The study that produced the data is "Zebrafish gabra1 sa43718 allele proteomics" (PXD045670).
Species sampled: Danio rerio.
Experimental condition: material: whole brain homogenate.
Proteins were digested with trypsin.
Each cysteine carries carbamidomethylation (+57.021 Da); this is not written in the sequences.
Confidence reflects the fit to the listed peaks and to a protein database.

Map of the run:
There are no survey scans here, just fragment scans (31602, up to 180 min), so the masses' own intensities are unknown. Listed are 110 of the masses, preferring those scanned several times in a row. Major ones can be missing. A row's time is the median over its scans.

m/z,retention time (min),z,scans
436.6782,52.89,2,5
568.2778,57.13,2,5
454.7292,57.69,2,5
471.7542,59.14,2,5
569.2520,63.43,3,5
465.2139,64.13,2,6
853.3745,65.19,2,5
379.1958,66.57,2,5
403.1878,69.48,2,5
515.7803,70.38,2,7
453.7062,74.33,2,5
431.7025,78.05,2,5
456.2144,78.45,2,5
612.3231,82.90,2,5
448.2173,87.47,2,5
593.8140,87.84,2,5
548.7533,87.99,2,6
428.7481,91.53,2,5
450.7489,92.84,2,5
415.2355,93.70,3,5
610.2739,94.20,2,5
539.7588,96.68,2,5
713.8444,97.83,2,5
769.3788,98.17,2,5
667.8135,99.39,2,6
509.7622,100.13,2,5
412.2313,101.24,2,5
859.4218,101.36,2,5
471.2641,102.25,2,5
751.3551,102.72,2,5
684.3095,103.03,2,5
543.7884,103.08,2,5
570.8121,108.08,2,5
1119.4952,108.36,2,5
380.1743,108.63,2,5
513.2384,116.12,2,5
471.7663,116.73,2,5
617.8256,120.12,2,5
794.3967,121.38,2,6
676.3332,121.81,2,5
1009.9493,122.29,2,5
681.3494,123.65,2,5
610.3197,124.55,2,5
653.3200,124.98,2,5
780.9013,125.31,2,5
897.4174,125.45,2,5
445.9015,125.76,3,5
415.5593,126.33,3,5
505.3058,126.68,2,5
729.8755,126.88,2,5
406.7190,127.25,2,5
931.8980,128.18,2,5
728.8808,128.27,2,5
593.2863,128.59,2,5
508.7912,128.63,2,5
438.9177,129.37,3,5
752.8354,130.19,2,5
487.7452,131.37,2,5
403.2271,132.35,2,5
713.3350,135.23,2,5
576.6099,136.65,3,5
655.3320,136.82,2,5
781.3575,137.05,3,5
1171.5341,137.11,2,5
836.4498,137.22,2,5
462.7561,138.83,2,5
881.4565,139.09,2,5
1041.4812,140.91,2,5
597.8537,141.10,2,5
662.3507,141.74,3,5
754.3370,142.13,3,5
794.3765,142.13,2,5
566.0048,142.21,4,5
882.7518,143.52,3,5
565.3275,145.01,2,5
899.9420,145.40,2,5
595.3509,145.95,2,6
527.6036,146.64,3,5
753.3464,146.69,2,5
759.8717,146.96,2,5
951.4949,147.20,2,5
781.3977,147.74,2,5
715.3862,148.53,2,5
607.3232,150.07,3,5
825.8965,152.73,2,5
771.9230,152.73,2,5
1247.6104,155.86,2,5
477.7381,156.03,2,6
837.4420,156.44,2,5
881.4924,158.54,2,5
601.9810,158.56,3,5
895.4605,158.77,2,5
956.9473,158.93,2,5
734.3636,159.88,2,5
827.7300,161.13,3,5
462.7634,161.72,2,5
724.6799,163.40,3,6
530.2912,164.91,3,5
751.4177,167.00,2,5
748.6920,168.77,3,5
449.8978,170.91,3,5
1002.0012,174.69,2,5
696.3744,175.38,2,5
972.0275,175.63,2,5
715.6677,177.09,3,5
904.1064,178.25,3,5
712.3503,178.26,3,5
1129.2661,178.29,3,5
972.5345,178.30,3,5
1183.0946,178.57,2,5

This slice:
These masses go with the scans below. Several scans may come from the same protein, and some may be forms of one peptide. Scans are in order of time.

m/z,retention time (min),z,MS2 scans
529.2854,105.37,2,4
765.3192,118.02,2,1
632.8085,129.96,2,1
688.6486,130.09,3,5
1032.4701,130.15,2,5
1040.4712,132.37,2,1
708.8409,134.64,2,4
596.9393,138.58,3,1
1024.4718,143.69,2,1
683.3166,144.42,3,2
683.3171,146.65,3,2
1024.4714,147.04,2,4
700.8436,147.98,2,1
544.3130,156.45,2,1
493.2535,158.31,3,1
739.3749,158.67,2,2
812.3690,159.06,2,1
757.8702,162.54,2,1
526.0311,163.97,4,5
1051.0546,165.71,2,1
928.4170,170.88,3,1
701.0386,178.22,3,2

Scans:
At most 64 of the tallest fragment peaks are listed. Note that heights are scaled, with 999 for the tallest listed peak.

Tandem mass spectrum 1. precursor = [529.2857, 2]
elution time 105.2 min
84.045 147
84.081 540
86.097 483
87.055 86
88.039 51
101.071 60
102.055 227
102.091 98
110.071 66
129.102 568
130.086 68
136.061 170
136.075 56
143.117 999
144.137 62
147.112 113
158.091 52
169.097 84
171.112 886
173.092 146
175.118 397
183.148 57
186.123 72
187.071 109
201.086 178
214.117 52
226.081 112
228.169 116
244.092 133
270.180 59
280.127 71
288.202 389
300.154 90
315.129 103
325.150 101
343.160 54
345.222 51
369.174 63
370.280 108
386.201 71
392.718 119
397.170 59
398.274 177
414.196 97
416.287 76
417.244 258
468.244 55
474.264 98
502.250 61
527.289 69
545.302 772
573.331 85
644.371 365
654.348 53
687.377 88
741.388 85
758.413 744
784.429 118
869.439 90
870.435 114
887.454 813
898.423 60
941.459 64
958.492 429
Labelled peaks:
mz,ion
84.045,imm(E-H2O)
86.097,imm(L/I)
87.055,imm(N)
101.071,imm(Q)
102.055,imm(E)
143.117,a2
158.091,y1-NH3
171.112,b2
173.092,int AE-CO
175.118,y1
186.123,int NV-CO
201.086,int AE
214.117,int NV
226.081,int EN-H2O
244.092,int EN
288.202,y2
300.154,b3
315.129,int AEN
325.150,int ENV-H2O
343.160,int ENV
386.201,a4
397.170,b4-NH3
414.196,b4
417.244,y3
527.289,y4-H2O
545.302,y4
644.371,y5
741.388,y6-NH3
758.413,y6
869.439,y7-H2O
870.435,y7-NH3
887.454,y7
941.459,y8-NH3
958.492,y8
Proposed sequence: VAENVQELR, 99%
Protein: Apolipoprotein A-Ib (apoa1b, A0A0R4IKF0)

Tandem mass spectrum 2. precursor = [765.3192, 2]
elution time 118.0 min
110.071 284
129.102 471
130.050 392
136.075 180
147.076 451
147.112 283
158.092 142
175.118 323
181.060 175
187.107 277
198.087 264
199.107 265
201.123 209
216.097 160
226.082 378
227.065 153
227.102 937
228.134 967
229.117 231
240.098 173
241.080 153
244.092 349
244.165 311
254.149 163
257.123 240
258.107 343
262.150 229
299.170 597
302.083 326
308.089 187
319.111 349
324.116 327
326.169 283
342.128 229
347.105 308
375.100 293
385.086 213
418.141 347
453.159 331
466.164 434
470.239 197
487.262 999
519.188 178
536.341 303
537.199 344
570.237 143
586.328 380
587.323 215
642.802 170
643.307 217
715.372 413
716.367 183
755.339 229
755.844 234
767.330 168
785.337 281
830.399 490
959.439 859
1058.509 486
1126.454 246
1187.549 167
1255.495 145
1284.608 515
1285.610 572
Labelled peaks:
mz,ion
110.071,imm(H)
130.050,y1-NH3
147.076,y1
257.123,y2-H2O
258.107,y2-NH3
767.330,b6-H2O
785.337,b6
1126.454,b9
1255.495,b10
Proposed sequence: LTWHSCPEDEQQ, 90%
Protein: Chromobox homolog 3a (HP1 gamma homolog, Drosophila) (cbx3a, F1QNF2)
Likely also present: QDPEVEDEVPNTR, charge 2, m/z 764.35; its peaks: y1 175.118, b2 244.092, y4 487.262, y5 586.328, y6 715.372, y7 830.399, y8 959.439, y9 1058.509, y10 1187.549, y11 1284.608

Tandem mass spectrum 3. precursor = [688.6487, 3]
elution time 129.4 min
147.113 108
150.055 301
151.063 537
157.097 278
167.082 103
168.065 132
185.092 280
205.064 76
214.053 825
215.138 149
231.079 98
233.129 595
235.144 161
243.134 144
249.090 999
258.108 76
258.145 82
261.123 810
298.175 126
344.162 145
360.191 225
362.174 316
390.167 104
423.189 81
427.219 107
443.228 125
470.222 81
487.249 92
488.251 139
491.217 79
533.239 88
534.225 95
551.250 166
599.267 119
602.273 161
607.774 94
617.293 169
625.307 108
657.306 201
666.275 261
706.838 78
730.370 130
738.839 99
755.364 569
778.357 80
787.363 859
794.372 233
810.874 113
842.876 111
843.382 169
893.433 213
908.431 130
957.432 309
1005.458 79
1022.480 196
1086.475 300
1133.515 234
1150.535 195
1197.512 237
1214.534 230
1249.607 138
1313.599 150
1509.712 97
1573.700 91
Labelled peaks:
mz,ion
147.113,y1
185.092,b2-CH4SO
215.138,int LE-CO
231.079,b2-H2O
233.129,int PY-CO
243.134,int LE
249.090,b2
258.108,int QE
258.145,y2-H2O
261.123,int PY
298.175,b3-CH4SO
344.162,b3-H2O
360.191,int PYV
362.174,b3
390.167,int M(ox)LE
423.189,y3
427.219,b4-CH4SO
487.249,y4-CH4SO
488.251,int PYVQ
491.217,b4
533.239,y4-H2O
534.225,y4-NH3
551.250,y4
602.273,y5-CH4SO
607.774,y9^2+
617.293,int PYVQE
625.307,y10-CH4SO^2+
657.306,y10^2+
666.275,y5
706.838,y11-CH4SO^2+
730.370,y6-CH4SO
738.839,y11^2+
755.364,y12-CH4SO^2+
778.357,y12-H2O^2+
787.363,y12^2+
794.372,y6
842.876,y13-H2O^2+
843.382,y13-H2O^2+ isotope
893.433,y7-CH4SO
908.431,y14^2+
957.432,y7
1022.480,y8-CH4SO
1086.475,y8
1150.535,y9-CH4SO
1197.512,y9-NH3
1214.534,y9
1249.607,y10-CH4SO
1313.599,y10
1509.712,y12-CH4SO
Proposed sequence: TM(ox)LEPYVQEYKDQM(ox)EK, 99%
Protein: Apolipoprotein A-Ib (apoa1b, A0A0R4IKF0)

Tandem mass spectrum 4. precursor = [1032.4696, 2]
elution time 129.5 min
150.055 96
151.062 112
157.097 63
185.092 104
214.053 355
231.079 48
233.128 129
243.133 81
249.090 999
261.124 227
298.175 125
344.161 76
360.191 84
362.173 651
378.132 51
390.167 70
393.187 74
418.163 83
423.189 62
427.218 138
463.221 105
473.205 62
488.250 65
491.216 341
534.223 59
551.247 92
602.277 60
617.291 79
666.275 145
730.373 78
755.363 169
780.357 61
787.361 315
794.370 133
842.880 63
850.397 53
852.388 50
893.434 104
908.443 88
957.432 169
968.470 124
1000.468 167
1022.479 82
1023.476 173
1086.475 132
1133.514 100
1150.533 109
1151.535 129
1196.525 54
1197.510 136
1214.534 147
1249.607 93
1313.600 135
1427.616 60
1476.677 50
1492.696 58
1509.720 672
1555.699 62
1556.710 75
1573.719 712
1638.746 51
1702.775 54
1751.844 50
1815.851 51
Same neutral mass as scan 3, at another charge and at about the same time. Recurring here: scan 3's y4, y5, y6, y7, y8, y9, y10 and y12^2+.
Labelled peaks:
mz,ion
185.092,b2-CH4SO
231.079,b2-H2O
243.133,int LE
249.090,b2
261.124,int M(ox)L
298.175,b3-CH4SO
344.161,b3-H2O
360.191,int PYV
362.173,b3
390.167,int M(ox)LE
423.189,y3
427.218,b4-CH4SO
463.221,a4
473.205,b4-H2O
488.250,int PYVQ
491.216,b4
534.223,y4-NH3
551.247,y4
602.277,y5-CH4SO
617.291,int PYVQE
666.275,y5
730.373,y6-CH4SO
755.363,y12-CH4SO^2+
780.357,int PYVQEY
787.361,y12^2+
794.370,y6
842.880,y13-H2O^2+
850.397,b7
893.434,y7-CH4SO
957.432,y7
1000.468,prec-CH4SO^2+
1022.479,y8-CH4SO
1086.475,y8
1150.533,y9-CH4SO
1151.535,y9-CH4SO isotope
1196.525,y9-H2O
1197.510,y9-NH3
1214.534,y9
1249.607,y10-CH4SO
1313.600,y10
1509.720,y12-CH4SO
1555.699,y12-H2O
1556.710,y12-H2O isotope
1573.719,y12
1751.844,y14-CH4SO
1815.851,y14
Proposed sequence: TM(ox)LEPYVQEYKDQM(ox)EK, 99%
Protein: Apolipoprotein A-Ib (apoa1b, A0A0R4IKF0)

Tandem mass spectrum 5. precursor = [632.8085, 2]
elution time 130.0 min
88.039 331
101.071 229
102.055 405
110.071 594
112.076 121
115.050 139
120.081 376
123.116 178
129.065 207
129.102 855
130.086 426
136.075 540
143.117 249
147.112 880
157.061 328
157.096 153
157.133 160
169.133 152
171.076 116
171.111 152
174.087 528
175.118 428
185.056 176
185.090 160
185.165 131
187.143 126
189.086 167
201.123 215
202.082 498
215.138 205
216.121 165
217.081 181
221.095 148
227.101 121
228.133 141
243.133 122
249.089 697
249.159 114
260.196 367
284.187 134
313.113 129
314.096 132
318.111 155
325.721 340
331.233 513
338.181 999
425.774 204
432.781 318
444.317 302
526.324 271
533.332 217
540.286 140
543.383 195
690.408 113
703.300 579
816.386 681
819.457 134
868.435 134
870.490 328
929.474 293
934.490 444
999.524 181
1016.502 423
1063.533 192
Labelled peaks:
mz,ion
88.039,imm(D)
102.055,imm(E)
129.102,y1-H2O
130.086,y1-NH3
147.112,y1
174.087,a2
185.056,b2-NH3
202.082,b2
260.196,y2
313.113,b3-H2O
314.096,b3-NH3
331.233,y3
444.317,y4
543.383,y5
819.457,y7
870.490,y8-CH4SO
934.490,y8
1063.533,y9
Proposed sequence: NSEDEM(ox)VLALK, 99%
Protein: Vitellogenin 3, phosvitinless isoform X1 (vtg3, A0AC58GPD5)
Likely also present: M(ox)TSIIYSDYR, charge 2, m/z 632.80; its peaks: y1 175.118, b2 249.089, y2 338.181, y5 703.300, y6 816.386, y7 929.474, y8 1016.502

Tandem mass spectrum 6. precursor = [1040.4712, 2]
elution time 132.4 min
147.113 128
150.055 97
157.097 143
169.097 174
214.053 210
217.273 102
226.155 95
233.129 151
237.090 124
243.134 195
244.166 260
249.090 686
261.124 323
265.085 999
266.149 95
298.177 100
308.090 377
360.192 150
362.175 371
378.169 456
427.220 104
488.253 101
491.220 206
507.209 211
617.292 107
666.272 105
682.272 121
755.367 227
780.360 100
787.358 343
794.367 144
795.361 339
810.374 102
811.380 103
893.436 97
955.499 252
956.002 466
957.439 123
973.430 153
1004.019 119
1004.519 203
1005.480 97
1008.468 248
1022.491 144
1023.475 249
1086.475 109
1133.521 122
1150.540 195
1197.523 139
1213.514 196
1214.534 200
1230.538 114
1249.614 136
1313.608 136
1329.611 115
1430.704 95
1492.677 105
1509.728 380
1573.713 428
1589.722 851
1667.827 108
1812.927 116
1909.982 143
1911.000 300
Compared with scan 4, this peptide measures about 16.00 Da heavier. Shared peaks include that scan's y5, y6, y7, y8, y9, y10, y12 and y12^2+. Shifted by that mass: that scan's b2 to 265.085, b3 to 378.169, b4 to 507.209.
Labelled peaks:
mz,ion
147.113,y1
237.090,a2
265.085,b2
360.192,int PYV
378.169,b3
488.253,int PYVQ
507.209,b4
617.292,int PYVQE
666.272,y5
755.367,y12-CH4SO^2+
780.360,int PYVQEY
787.358,y12^2+
794.367,y6
893.436,y7-CH4SO
957.439,y7
1008.468,prec-CH4SO^2+
1086.475,y8
1150.540,y9-CH4SO
1197.523,y9-NH3
1214.534,y9
1313.608,y10
1509.728,y12-CH4SO
1573.713,y12
Proposed sequence: TM(diox)LEPYVQEYKDQM(ox)EK, 85%
Protein: Apolipoprotein A-Ib (apoa1b, A0A0R4IKF0)

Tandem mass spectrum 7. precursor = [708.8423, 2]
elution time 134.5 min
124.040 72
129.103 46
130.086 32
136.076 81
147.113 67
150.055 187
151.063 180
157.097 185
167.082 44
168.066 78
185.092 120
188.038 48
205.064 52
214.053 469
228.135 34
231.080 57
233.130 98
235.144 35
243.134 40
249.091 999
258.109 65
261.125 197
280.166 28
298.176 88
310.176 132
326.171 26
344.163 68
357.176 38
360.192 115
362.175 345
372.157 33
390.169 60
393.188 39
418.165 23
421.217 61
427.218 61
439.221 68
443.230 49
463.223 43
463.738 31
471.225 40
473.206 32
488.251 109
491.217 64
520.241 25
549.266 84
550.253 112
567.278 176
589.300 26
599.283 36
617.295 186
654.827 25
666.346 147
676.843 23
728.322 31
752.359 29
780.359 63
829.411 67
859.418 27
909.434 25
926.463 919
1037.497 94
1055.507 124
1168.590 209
Compared with scan 3, the neutral mass is about 647.25 Da lighter. Recurring here: that scan's b2, b3, b4 and y1. Moved by the same mass, divided by the ion's charge: that scan's y7 to 310.176 (y2 here), y8 to 439.221 (y3 here), y9 to 567.278 (y4 here), y10 to 666.346 (y5 here), y12^2+ to 463.738 (y7^2+ here).
Labelled peaks:
mz,ion
129.103,y1-H2O
130.086,y1-NH3
136.076,imm(Y)
147.113,y1
185.092,b2-CH4SO
228.135,int VQ
231.080,b2-H2O
233.130,int M(ox)L-CO
243.134,int LE
249.091,b2
258.109,int QE
261.125,int M(ox)L
298.176,b3-CH4SO
310.176,y2
344.163,b3-H2O
357.176,int VQE
360.192,int PYV
362.175,b3
372.157,int M(ox)LE-H2O
390.169,int M(ox)LE
427.218,b4-CH4SO
439.221,y3
463.223,a4
463.738,y7^2+
473.206,b4-H2O
488.251,int PYVQ
491.217,b4
520.241,int YVQE
549.266,y4-H2O
550.253,y4-NH3
567.278,y4
617.295,int PYVQE
666.346,y5
676.843,prec-CH4SO^2+
780.359,int PYVQEY
829.411,y6
909.434,y7-NH3
926.463,y7
1037.497,y8-H2O
1055.507,y8
1168.590,y9
Proposed sequence: TM(ox)LEPYVQEYK, 99%
Protein: Apolipoprotein A-Ib (apoa1b, A0A0R4IKF0)

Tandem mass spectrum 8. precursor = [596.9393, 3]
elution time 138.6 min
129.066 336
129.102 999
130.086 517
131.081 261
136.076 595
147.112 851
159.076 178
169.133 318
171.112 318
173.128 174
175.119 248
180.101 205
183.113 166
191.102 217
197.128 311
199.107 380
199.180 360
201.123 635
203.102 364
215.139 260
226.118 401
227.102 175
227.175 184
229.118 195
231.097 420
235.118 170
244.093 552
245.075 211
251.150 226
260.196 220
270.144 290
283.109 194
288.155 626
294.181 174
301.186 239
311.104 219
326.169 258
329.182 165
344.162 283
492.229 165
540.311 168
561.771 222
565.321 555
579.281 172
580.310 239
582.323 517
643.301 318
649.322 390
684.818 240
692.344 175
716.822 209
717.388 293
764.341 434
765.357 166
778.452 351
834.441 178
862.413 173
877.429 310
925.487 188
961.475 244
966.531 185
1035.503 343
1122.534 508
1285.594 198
Labelled peaks:
mz,ion
129.066,b2
129.102,y1-H2O
130.086,y1-NH3
136.076,imm(Y)
147.112,y1
244.093,b3
561.771,y9^2+
643.301,y10^2+
649.322,y4
684.818,y11-CH4SO^2+
716.822,y11^2+
877.429,y6
1035.503,y8
1122.534,y9
1285.594,y10
Proposed sequence: GADIM(ox)YSGTIDCWRK, 99%
Protein: ADP/ATP translocase (slc25a5, Q8JHI0)

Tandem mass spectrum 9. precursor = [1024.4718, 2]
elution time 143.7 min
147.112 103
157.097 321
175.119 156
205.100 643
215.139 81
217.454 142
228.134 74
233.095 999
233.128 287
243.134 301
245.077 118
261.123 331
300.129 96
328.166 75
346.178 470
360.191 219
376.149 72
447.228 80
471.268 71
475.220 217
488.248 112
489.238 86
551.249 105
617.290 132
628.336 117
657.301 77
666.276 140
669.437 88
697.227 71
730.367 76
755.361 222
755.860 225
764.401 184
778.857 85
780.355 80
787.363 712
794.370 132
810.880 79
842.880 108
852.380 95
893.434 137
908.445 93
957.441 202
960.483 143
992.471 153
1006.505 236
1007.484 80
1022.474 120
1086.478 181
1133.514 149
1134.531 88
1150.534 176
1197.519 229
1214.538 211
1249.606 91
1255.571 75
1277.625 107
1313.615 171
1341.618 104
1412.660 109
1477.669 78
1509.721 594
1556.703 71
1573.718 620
Compared with scan 3, the neutral mass is about 16.00 Da lighter. Recurring here: that scan's y5, y6, y7, y8, y9, y10, y10^2+ and y12^2+. Shifted by that mass: that scan's b2 to 233.095, b3 to 346.178, b4 to 475.220.
Labelled peaks:
mz,ion
147.112,y1
205.100,a2
215.139,int LE-CO
228.134,int VQ
233.095,b2
233.128,int PY-CO
243.134,int LE
261.123,int PY
328.166,b3-H2O
346.178,b3
360.191,int PYV
447.228,a4
475.220,b4
488.248,int PYVQ
551.249,y4
617.290,int PYVQE
657.301,y10^2+
666.276,y5
730.367,y6-CH4SO
755.361,y12-CH4SO^2+
755.860,y12-CH4SO^2+ isotope
778.857,y12-NH3^2+
780.355,int PYVQEY
787.363,y12^2+
794.370,y6
842.880,y13-H2O^2+
893.434,y7-CH4SO
957.441,y7
992.471,prec-CH4SO^2+
1022.474,y8-CH4SO
1086.478,y8
1150.534,y9-CH4SO
1197.519,y9-NH3
1214.538,y9
1249.606,y10-CH4SO
1313.615,y10
1412.660,y11-CH4SO
1509.721,y12-CH4SO
1556.703,y12-NH3
1573.718,y12
Proposed sequence: TMLEPYVQEYKDQM(ox)EK, 99%
Protein: Apolipoprotein A-Ib (apoa1b, A0A0R4IKF0)

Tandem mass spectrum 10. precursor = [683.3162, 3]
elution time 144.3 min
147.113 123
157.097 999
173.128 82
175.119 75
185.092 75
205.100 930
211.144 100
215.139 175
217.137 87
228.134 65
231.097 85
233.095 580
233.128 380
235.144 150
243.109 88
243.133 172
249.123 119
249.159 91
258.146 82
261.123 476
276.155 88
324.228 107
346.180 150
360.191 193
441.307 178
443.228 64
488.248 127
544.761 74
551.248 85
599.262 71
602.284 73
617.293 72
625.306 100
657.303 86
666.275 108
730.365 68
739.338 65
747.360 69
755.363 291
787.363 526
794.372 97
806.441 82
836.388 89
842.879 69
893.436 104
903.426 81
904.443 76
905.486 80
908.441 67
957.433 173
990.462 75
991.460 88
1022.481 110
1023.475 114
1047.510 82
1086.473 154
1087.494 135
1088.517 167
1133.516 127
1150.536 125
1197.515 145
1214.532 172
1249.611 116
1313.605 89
The same neutral mass as scan 9, in a different charge state. Shared peaks include scan 9's y5, y6, y7, y8, y9, y10, y10^2+ and y12^2+.
Labelled peaks:
mz,ion
147.113,y1
205.100,a2
233.095,b2
258.146,y2-H2O
276.155,y2
346.180,b3
360.191,int PYV
488.248,int PYVQ
551.248,y4
599.262,y9-NH3^2+
617.293,int PYVQE
625.306,y10-CH4SO^2+
657.303,y10^2+
666.275,y5
755.363,y12-CH4SO^2+
787.363,y12^2+
794.372,y6
842.879,y13-H2O^2+
893.436,y7-CH4SO
957.433,y7
1022.481,y8-CH4SO
1086.473,y8
1150.536,y9-CH4SO
1197.515,y9-NH3
1214.532,y9
1249.611,y10-CH4SO
1313.605,y10
Proposed sequence: TMLEPYVQEYKDQM(ox)EK, 99%
Protein: Apolipoprotein A-Ib (apoa1b, A0A0R4IKF0)

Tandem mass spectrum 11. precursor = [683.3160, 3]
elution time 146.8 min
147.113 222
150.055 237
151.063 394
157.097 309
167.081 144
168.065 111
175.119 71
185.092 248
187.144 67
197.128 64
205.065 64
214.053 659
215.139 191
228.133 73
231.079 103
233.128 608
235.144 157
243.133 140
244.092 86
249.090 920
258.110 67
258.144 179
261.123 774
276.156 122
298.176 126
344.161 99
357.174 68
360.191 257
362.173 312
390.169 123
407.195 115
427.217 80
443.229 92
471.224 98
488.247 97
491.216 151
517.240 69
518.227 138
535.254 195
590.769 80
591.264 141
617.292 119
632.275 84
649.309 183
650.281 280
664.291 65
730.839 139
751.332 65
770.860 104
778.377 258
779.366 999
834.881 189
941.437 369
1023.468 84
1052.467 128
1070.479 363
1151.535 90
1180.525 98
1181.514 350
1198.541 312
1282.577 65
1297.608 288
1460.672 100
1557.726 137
Relative to scan 3, the neutral mass is about 16.00 Da lighter. Recurring here: that scan's b2, b3, b4 and y1. Moved by the same mass: scan 3's y3 to 407.195, y4 to 535.254, y5 to 650.281, y6 to 778.377, y7 to 941.437.
Labelled peaks:
mz,ion
147.113,y1
185.092,b2-CH4SO
215.139,int LE-CO
228.133,int VQ
231.079,b2-H2O
233.128,int PY-CO
243.133,int LE
244.092,int DQ
249.090,b2
258.110,int QE
258.144,y2-H2O
261.123,int PY
276.156,y2
298.176,b3-CH4SO
344.161,b3-H2O
357.174,int VQE
360.191,int PYV
362.173,b3
390.169,y3-NH3
407.195,y3
427.217,b4-CH4SO
471.224,y7^2+
488.247,int PYVQ
491.216,b4
517.240,y4-H2O
518.227,y4-NH3
535.254,y4
590.769,y9-H2O^2+
591.264,y9-NH3^2+
617.292,int PYVQE
632.275,y5-H2O
649.309,y10^2+
650.281,y5
730.839,y11^2+
751.332,b6
770.860,y12-NH3^2+
778.377,y6
779.366,y12^2+
834.881,y13-H2O^2+
941.437,y7
1052.467,y8-H2O
1070.479,y8
1180.525,y9-H2O
1181.514,y9-NH3
1198.541,y9
1297.608,y10
1460.672,y11
1557.726,y12
Proposed sequence: TM(ox)LEPYVQEYKDQMEK, 99%
Protein: Apolipoprotein A-Ib (apoa1b, A0A0R4IKF0)

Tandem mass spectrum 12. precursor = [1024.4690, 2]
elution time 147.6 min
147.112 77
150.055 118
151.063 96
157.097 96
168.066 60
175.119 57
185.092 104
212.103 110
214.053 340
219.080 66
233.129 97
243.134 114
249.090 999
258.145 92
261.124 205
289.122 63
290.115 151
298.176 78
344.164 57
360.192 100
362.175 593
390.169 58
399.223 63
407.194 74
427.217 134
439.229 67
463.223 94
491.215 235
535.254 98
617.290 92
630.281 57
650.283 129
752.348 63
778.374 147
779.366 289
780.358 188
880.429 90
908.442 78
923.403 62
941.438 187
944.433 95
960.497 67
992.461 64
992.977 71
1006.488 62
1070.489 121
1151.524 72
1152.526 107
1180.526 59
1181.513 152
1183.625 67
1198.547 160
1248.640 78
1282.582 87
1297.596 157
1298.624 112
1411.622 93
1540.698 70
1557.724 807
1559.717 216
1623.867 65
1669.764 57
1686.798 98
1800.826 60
The same neutral mass as scan 11, in a different charge state. The peaks in common include that scan's y5, y6, y7, y8, y9, y10, y12 and y12^2+.
Labelled peaks:
mz,ion
147.112,y1
185.092,b2-CH4SO
233.129,int PY-CO
243.134,int LE
249.090,b2
258.145,y2-H2O
261.124,int PY
298.176,b3-CH4SO
344.164,b3-H2O
360.192,int PYV
362.175,b3
390.169,y3-NH3
407.194,y3
427.217,b4-CH4SO
463.223,a4
491.215,b4
535.254,y4
617.290,int PYVQE
650.283,y5
778.374,y6
779.366,y12^2+
780.358,int PYVQEY
941.438,y7
1070.489,y8
1180.526,y9-H2O
1181.513,y9-NH3
1198.547,y9
1297.596,y10
1540.698,y12-NH3
1557.724,y12
1669.764,y13-NH3
1686.798,y13
Proposed sequence: TM(ox)LEPYVQEYKDQMEK, 99%
Protein: Apolipoprotein A-Ib (apoa1b, A0A0R4IKF0)

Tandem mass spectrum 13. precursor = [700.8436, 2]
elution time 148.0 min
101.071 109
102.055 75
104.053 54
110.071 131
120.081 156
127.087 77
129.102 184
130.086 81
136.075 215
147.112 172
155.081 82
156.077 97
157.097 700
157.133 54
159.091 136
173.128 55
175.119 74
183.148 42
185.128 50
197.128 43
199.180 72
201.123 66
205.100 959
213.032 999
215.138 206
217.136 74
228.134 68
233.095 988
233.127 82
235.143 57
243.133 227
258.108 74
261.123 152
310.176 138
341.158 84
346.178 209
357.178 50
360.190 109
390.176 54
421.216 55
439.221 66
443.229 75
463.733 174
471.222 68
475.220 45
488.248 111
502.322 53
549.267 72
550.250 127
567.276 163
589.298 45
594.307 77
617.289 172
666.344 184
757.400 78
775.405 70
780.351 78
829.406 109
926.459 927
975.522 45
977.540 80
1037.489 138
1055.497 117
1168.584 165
Compared with scan 7, this peptide measures about 16.00 Da lighter. Shared peaks include scan 7's y3, y4, y5, y6, y7, y7^2+, y8 and y9. Moved by the same mass: that scan's b2 to 233.095, b3 to 346.178, b4 to 475.220.
Labelled peaks:
mz,ion
101.071,imm(Q)
102.055,imm(E)
104.053,imm(M)
129.102,y1-H2O
130.086,y1-NH3
136.075,imm(Y)
147.112,y1
205.100,a2
215.138,int LE-CO
228.134,int VQ
233.095,b2
233.127,int PY-CO
243.133,int LE
258.108,int QE
261.123,int PY
310.176,y2
346.178,b3
357.178,int VQE
360.190,int PYV
439.221,y3
463.733,y7^2+
471.222,int MLEP
475.220,b4
488.248,int PYVQ
549.267,y4-H2O
550.250,y4-NH3
567.276,y4
617.289,int PYVQE
666.344,y5
780.351,int PYVQEY
829.406,y6
926.459,y7
1037.489,y8-H2O
1055.497,y8
1168.584,y9
Proposed sequence: TMLEPYVQEYK, 99%
Protein: Apolipoprotein A-Ib (apoa1b, A0A0R4IKF0)

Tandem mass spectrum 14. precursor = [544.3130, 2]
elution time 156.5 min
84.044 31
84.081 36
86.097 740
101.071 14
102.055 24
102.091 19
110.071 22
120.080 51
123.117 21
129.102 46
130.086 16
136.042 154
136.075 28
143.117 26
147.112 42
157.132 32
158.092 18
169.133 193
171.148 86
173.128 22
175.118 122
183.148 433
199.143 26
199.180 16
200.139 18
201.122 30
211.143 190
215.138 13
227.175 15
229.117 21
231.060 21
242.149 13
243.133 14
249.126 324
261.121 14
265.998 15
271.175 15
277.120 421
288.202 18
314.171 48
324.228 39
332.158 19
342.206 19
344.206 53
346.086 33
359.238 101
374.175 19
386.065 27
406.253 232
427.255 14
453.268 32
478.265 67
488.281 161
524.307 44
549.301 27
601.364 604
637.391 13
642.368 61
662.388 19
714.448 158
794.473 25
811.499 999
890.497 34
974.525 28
Labelled peaks:
mz,ion
84.044,imm(E-H2O)
86.097,imm(L/I)
102.055,imm(E)
158.092,y1-NH3
175.118,y1
183.148,int PI-CO
199.180,int IL-CO
211.143,int PI
215.138,int LE-CO
227.175,int IL
243.133,int LE
249.126,a2
271.175,y2-NH3
277.120,b2
288.202,y2
314.171,int LEA
324.228,int PIL
359.238,y3
374.175,b3
406.253,y7^2+
427.255,int ILEA
453.268,int PILE
488.281,y4
524.307,int PILEA
601.364,y5
637.391,int PILEAI
714.448,y6
794.473,y7-NH3
811.499,y7
974.525,y8
Proposed sequence: LM(diox)PILEAIR, 90%
Protein: Apolipoprotein A-Ib (apoa1b, A0A0R4IKF0)

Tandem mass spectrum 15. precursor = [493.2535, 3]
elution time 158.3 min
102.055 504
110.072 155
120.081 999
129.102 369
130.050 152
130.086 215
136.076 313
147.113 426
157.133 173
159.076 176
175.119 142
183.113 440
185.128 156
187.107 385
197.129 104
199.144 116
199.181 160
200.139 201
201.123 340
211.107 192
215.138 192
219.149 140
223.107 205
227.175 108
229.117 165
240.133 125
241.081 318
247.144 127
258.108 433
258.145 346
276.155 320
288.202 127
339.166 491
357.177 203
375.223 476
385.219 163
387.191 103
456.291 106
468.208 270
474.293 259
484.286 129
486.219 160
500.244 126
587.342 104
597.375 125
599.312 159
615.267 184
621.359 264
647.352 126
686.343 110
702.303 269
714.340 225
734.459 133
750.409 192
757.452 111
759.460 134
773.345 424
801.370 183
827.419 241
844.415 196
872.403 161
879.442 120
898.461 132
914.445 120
Labelled peaks:
mz,ion
102.055,a1
120.081,imm(F)
129.102,y1-H2O
130.086,y1-NH3
147.113,y1
199.144,int VV
201.123,a2
211.107,b2-H2O
219.149,int FV-CO
229.117,b2
247.144,int FV
258.108,int QE
258.145,y2-H2O
276.155,y2
339.166,b3-H2O
357.177,b3
375.223,y3
468.208,b4-H2O
474.293,y4
486.219,b4
621.359,y5
750.409,y6
879.442,y7
Proposed sequence: EVQEIEEFVVEK, 99%
Protein: Chromobox homolog 3a (HP1 gamma homolog, Drosophila) (cbx3a, F1QNF2)

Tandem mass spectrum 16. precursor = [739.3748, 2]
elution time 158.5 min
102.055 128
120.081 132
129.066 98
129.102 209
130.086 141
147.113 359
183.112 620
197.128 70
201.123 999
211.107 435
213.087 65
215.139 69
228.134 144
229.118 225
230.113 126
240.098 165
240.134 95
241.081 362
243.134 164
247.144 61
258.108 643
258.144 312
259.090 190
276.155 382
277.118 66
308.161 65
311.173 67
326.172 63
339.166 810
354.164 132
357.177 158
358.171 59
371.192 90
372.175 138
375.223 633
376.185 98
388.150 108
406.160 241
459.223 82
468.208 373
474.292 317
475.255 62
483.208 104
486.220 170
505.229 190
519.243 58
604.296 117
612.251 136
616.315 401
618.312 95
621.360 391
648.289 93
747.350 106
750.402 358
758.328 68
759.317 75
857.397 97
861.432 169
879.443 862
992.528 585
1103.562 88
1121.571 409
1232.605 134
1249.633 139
The same neutral mass as scan 15, in a different charge state and at about the same time. Shared peaks include that scan's b4, y1, y2, y3, y4, y5, y6 and y7.
Labelled peaks:
mz,ion
102.055,a1
120.081,imm(F)
129.102,y1-H2O
130.086,y1-NH3
147.113,y1
201.123,a2
211.107,b2-H2O
215.139,int EI-CO
228.134,int VQ
229.118,b2
230.113,int QE-CO
240.098,int QE-H2O
241.081,int EE-H2O
243.134,int EI
247.144,int FV
258.108,int QE
258.144,y2-H2O
259.090,int EE
276.155,y2
277.118,int EF
339.166,b3-H2O
354.164,int EIE-H2O
357.177,b3
371.192,int QEI
372.175,int EIE
375.223,y3
376.185,int EFV
388.150,int EEF-H2O
406.160,int EEF
468.208,b4-H2O
474.292,y4
475.255,int EFVV
486.220,b4
505.229,int EEFV
519.243,int IEEF
616.315,y10-H2O^2+
621.360,y5
750.402,y6
861.432,y7-H2O
879.443,y7
992.528,y8
1103.562,y9-H2O
1121.571,y9
1232.605,y10-NH3
1249.633,y10
Proposed sequence: EVQEIEEFVVEK, 99%
Protein: Chromobox homolog 3a (HP1 gamma homolog, Drosophila) (cbx3a, F1QNF2)

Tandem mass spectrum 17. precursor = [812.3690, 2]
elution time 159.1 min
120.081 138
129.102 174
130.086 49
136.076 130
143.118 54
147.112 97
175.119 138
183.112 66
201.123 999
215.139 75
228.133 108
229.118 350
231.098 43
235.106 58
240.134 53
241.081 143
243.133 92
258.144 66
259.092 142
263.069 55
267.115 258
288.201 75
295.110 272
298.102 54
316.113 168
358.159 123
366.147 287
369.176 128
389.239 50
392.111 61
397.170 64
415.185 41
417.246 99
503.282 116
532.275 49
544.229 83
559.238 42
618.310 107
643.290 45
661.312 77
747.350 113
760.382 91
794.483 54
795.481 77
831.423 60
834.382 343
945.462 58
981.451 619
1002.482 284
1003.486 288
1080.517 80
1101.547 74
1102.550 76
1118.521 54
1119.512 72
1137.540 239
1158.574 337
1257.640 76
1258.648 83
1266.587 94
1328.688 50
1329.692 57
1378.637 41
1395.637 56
Labelled peaks:
mz,ion
120.081,imm(F)
129.102,y1-H2O
130.086,y1-NH3
147.112,y1
201.123,a2
215.139,int IE-CO
228.133,int NL
229.118,b2
231.098,int EE-CO
235.106,int FS
241.081,int EE-H2O
243.133,int IE
258.144,y2-H2O
259.092,int EE
298.102,int EEG-H2O
316.113,int EEG
358.159,b3
389.239,y3
503.282,y4
544.229,b5
618.310,y5
643.290,b6
747.350,y6
834.382,y7
981.451,y8
1080.517,y9
1137.540,y10
1266.587,y11
Proposed sequence: DIEEGVFSEDNLEK, 90%
Protein: Large ribosomal subunit protein mL41 (mrpl41, Q502B0)
Likely also present: MYAVGVGNAVEDELR, charge 2, m/z 811.90; its peaks: y1 175.119, y2 288.201, b2 295.110, b3 366.147, y3 417.246, y4 532.275, y5 661.312, y6 760.382, y7 831.423, y8 945.462, y9 1002.482, y10 1101.547, y11 1158.574, y12 1257.640

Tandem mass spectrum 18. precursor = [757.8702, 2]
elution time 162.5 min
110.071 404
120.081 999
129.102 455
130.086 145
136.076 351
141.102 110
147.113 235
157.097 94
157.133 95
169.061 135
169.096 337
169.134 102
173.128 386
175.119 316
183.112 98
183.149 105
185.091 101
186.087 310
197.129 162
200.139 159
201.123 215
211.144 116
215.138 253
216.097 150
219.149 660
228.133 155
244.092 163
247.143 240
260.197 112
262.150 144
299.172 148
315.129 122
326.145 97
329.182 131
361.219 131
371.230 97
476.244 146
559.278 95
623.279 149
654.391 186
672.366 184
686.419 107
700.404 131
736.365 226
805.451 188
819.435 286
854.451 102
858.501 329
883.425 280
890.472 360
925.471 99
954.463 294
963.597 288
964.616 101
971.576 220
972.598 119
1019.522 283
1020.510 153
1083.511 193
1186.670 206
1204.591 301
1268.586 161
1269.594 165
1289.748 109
Labelled peaks:
mz,ion
120.081,imm(F)
175.119,y1
219.149,a2
247.143,b2
262.150,y2
315.129,int GQE
361.219,y3
476.244,y4
559.278,y5-CH4SO
623.279,y5
672.366,y6-CH4SO
736.365,y6
819.435,y7-CH4SO
883.425,y7
890.472,y8-CH4SO
954.463,y8
1083.511,y9
1204.591,y11-CH4SO
1268.586,y11
1269.594,y11 isotope
Proposed sequence: VFGQEAFLM(ox)DVSR, 99%
Protein: Vitellogenin 3, phosvitinless isoform X1 (vtg3, A0AC58GPD5)

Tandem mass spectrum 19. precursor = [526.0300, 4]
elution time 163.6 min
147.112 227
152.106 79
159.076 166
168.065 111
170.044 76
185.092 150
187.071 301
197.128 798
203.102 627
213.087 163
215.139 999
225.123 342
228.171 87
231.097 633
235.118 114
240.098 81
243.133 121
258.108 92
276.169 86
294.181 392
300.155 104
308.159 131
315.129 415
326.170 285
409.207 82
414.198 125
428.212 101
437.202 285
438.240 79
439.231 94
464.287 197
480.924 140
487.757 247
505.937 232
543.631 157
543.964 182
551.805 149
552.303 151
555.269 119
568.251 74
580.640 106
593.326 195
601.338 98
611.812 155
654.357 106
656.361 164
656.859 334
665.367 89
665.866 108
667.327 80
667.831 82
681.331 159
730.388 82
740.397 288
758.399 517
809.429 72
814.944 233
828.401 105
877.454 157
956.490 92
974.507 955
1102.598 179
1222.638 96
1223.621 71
Labelled peaks:
mz,ion
147.112,y1
159.076,int GE-CO
187.071,int GE
203.102,int TE-CO
213.087,int TE-H2O
215.139,a2
225.123,b2-H2O
228.171,int VK
231.097,int TE
235.118,int PH
240.098,int EQ-H2O
243.133,b2
258.108,int EQ
276.169,y2-H2O
294.181,y2
300.155,int ELG
315.129,int GEQ
326.170,b3-H2O
414.198,int GEQV
428.212,int LGEQ
439.231,y7^2+
464.287,y4
487.757,y8^2+
505.937,y13^3+
543.631,y14^3+
543.964,y14^3+ isotope
551.805,y9^2+
552.303,y9^2+ isotope
568.251,int PHFEG
593.326,y5
601.338,y10^2+
656.361,y11-H2O^2+
656.859,y11-NH3^2+
665.367,y11^2+
665.866,y11^2+ isotope
681.331,int PHFEGI
740.397,y6
758.399,y13^2+
814.944,y14^2+
877.454,y7
956.490,y8-H2O
974.507,y8
1102.598,y9
Proposed sequence: ELTELGEQVKPHFEGIFK, 99%
Protein: Apolipoprotein A-Ib (apoa1b, A0A0R4IKF0)

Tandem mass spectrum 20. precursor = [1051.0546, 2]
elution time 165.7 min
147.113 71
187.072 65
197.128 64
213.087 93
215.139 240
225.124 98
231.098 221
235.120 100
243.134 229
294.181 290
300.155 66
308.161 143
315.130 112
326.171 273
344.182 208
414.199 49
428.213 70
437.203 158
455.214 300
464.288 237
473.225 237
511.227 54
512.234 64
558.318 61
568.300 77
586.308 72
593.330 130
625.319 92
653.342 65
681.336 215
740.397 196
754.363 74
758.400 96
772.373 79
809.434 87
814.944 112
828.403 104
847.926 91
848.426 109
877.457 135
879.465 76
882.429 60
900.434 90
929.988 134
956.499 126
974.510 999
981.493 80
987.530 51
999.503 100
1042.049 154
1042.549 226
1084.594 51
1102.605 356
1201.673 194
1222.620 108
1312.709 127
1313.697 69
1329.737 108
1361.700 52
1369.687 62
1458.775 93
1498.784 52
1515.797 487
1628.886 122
The same neutral mass as scan 19, in a different charge state, but 2 min later. The peaks in common include that scan's y4, y5, y6, y7, y8, y9, y13^2+ and y14^2+.
Labelled peaks:
mz,ion
147.113,y1
187.072,int GE
213.087,int TE-H2O
215.139,a2
225.124,b2-H2O
231.098,int TE
235.120,int PH
243.134,b2
294.181,y2
300.155,int ELG
315.130,int GEQ
326.171,b3-H2O
344.182,b3
414.199,int GEQV
428.213,int LGEQ
455.214,b4-H2O
464.288,y4
473.225,b4
511.227,int PHFE
568.300,b5-H2O
586.308,b5
593.330,y5
625.319,b6-H2O
681.336,int PHFEGI
740.397,y6
754.363,b7-H2O
758.400,y13^2+
772.373,b7
814.944,y14^2+
847.926,b15^2+
848.426,b15^2+ isotope
877.457,y7
879.465,y15^2+
882.429,b8-H2O
900.434,b8
929.988,y16^2+
956.499,y8-H2O
974.510,y8
981.493,b9-H2O
999.503,b9
1042.049,prec-H2O^2+
1042.549,prec-NH3^2+
1084.594,y9-H2O
1102.605,y9
1201.673,y10
1312.709,y11-NH3
1329.737,y11
1361.700,b12
1458.775,y12
1515.797,y13
1628.886,y14
Proposed sequence: ELTELGEQVKPHFEGIFK, 99%
Protein: Apolipoprotein A-Ib (apoa1b, A0A0R4IKF0)

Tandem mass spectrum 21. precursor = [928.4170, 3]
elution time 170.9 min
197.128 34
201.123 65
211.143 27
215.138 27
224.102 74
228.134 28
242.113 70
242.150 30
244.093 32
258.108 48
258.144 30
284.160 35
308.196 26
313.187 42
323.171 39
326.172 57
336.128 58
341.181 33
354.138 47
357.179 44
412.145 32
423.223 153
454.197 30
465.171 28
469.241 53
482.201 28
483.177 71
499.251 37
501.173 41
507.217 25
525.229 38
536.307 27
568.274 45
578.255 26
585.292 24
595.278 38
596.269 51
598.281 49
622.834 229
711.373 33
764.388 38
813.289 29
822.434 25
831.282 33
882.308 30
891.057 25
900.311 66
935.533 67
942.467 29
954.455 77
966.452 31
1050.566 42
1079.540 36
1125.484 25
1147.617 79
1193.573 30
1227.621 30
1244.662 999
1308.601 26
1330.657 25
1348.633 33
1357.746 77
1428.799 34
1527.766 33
Labelled peaks:
mz,ion
1348.633,y23^2+
Proposed sequence: SELKQDYFDPSSIM(ox)DDSVLNVSMF, 30%; alternatively SELKQDYFDPSSIMDDSVLNVSM(ox)F, 30%
Localization is not certain.
Protein: Cohesin subunit SA (stag2a, A0A8M1NE13), if the peptide is right

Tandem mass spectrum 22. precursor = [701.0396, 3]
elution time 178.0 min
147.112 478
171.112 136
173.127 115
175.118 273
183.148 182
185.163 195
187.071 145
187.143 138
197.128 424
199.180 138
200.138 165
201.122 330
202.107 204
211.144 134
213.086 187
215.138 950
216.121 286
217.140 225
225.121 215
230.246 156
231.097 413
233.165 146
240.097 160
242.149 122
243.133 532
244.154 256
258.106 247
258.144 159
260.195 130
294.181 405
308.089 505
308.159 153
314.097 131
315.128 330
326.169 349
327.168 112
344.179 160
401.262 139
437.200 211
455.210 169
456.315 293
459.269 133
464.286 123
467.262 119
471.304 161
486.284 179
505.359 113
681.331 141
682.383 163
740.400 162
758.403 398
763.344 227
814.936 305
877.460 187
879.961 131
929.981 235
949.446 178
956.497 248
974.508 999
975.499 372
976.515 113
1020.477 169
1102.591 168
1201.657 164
The same neutral mass as scan 20, at another charge, but 12 min later. The peaks in common include scan 20's y6, y7, y8, y9, y10, y13^2+, y14^2+ and y16^2+.
Labelled peaks:
mz,ion
147.112,y1
171.112,int LG
187.071,int GE
213.086,int TE-H2O
215.138,a2
225.121,b2-H2O
231.097,int TE
240.097,int EQ-H2O
243.133,b2
258.106,int EQ
294.181,y2
315.128,int GEQ
326.169,b3-H2O
344.179,b3
455.210,b4-H2O
464.286,y4
681.331,int PHFEGI
740.400,y6
758.403,y13^2+
814.936,y14^2+
877.460,y7
929.981,y16^2+
956.497,y8-H2O
974.508,y8
1102.591,y9
1201.657,y10
Proposed sequence: ELTELGEQVKPHFEGIFK, 99%
Protein: Apolipoprotein A-Ib (apoa1b, A0A0R4IKF0)

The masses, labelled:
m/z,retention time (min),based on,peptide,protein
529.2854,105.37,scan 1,VAENVQELR,apoa1b
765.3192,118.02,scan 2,LTWHSCPEDEQQ,cbx3a
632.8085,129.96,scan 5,NSEDEM(ox)VLALK,vtg3
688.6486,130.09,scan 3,TM(ox)LEPYVQEYKDQM(ox)EK,apoa1b
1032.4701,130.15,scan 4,TM(ox)LEPYVQEYKDQM(ox)EK,apoa1b
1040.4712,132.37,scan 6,TM(diox)LEPYVQEYKDQM(ox)EK,apoa1b
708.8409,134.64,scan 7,TM(ox)LEPYVQEYK,apoa1b
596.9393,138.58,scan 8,GADIM(ox)YSGTIDCWRK,slc25a5
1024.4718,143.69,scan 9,TMLEPYVQEYKDQM(ox)EK,apoa1b
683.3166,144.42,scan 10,TMLEPYVQEYKDQM(ox)EK,apoa1b
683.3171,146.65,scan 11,TM(ox)LEPYVQEYKDQMEK,apoa1b
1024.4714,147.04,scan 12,TM(ox)LEPYVQEYKDQMEK,apoa1b
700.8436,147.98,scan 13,TMLEPYVQEYK,apoa1b
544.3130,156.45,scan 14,LM(diox)PILEAIR,apoa1b
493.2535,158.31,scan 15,EVQEIEEFVVEK,cbx3a
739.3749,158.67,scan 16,EVQEIEEFVVEK,cbx3a
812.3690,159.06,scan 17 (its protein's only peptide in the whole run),DIEEGVFSEDNLEK,mrpl41 (rests on one peptide)
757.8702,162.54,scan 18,VFGQEAFLM(ox)DVSR,vtg3
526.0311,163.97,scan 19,ELTELGEQVKPHFEGIFK,apoa1b
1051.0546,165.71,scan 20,ELTELGEQVKPHFEGIFK,apoa1b
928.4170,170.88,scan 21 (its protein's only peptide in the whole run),SELKQDYFDPSSIM(ox)DDSVLNVSMF (only a guess),"stag2a, if the peptide is right (rests on one peptide)"
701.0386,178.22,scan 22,ELTELGEQVKPHFEGIFK,apoa1b

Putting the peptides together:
- Scans 1, 3, 4, 6, 7, 9, 10, 11, 12, 13, 14, 19, 20 and 22: 5 peptides of Apolipoprotein A-Ib (apoa1b, A0A0R4IKF0). These scans cover residues 179-187, 190-214 and 231-248 of its 257 residues.
- Scans 2, 15 and 16: 2 peptides of Chromobox homolog 3a (HP1 gamma homolog, Drosophila) (cbx3a, F1QNF2). These scans cover residues 15-26 and 166-177 of its 177 residues.
- Scans 5 and 18: 2 peptides of Vitellogenin 3, phosvitinless isoform X1 (vtg3, A0AC58GPD5). These scans cover residues 484-494 and 744-756 of its 1265 residues.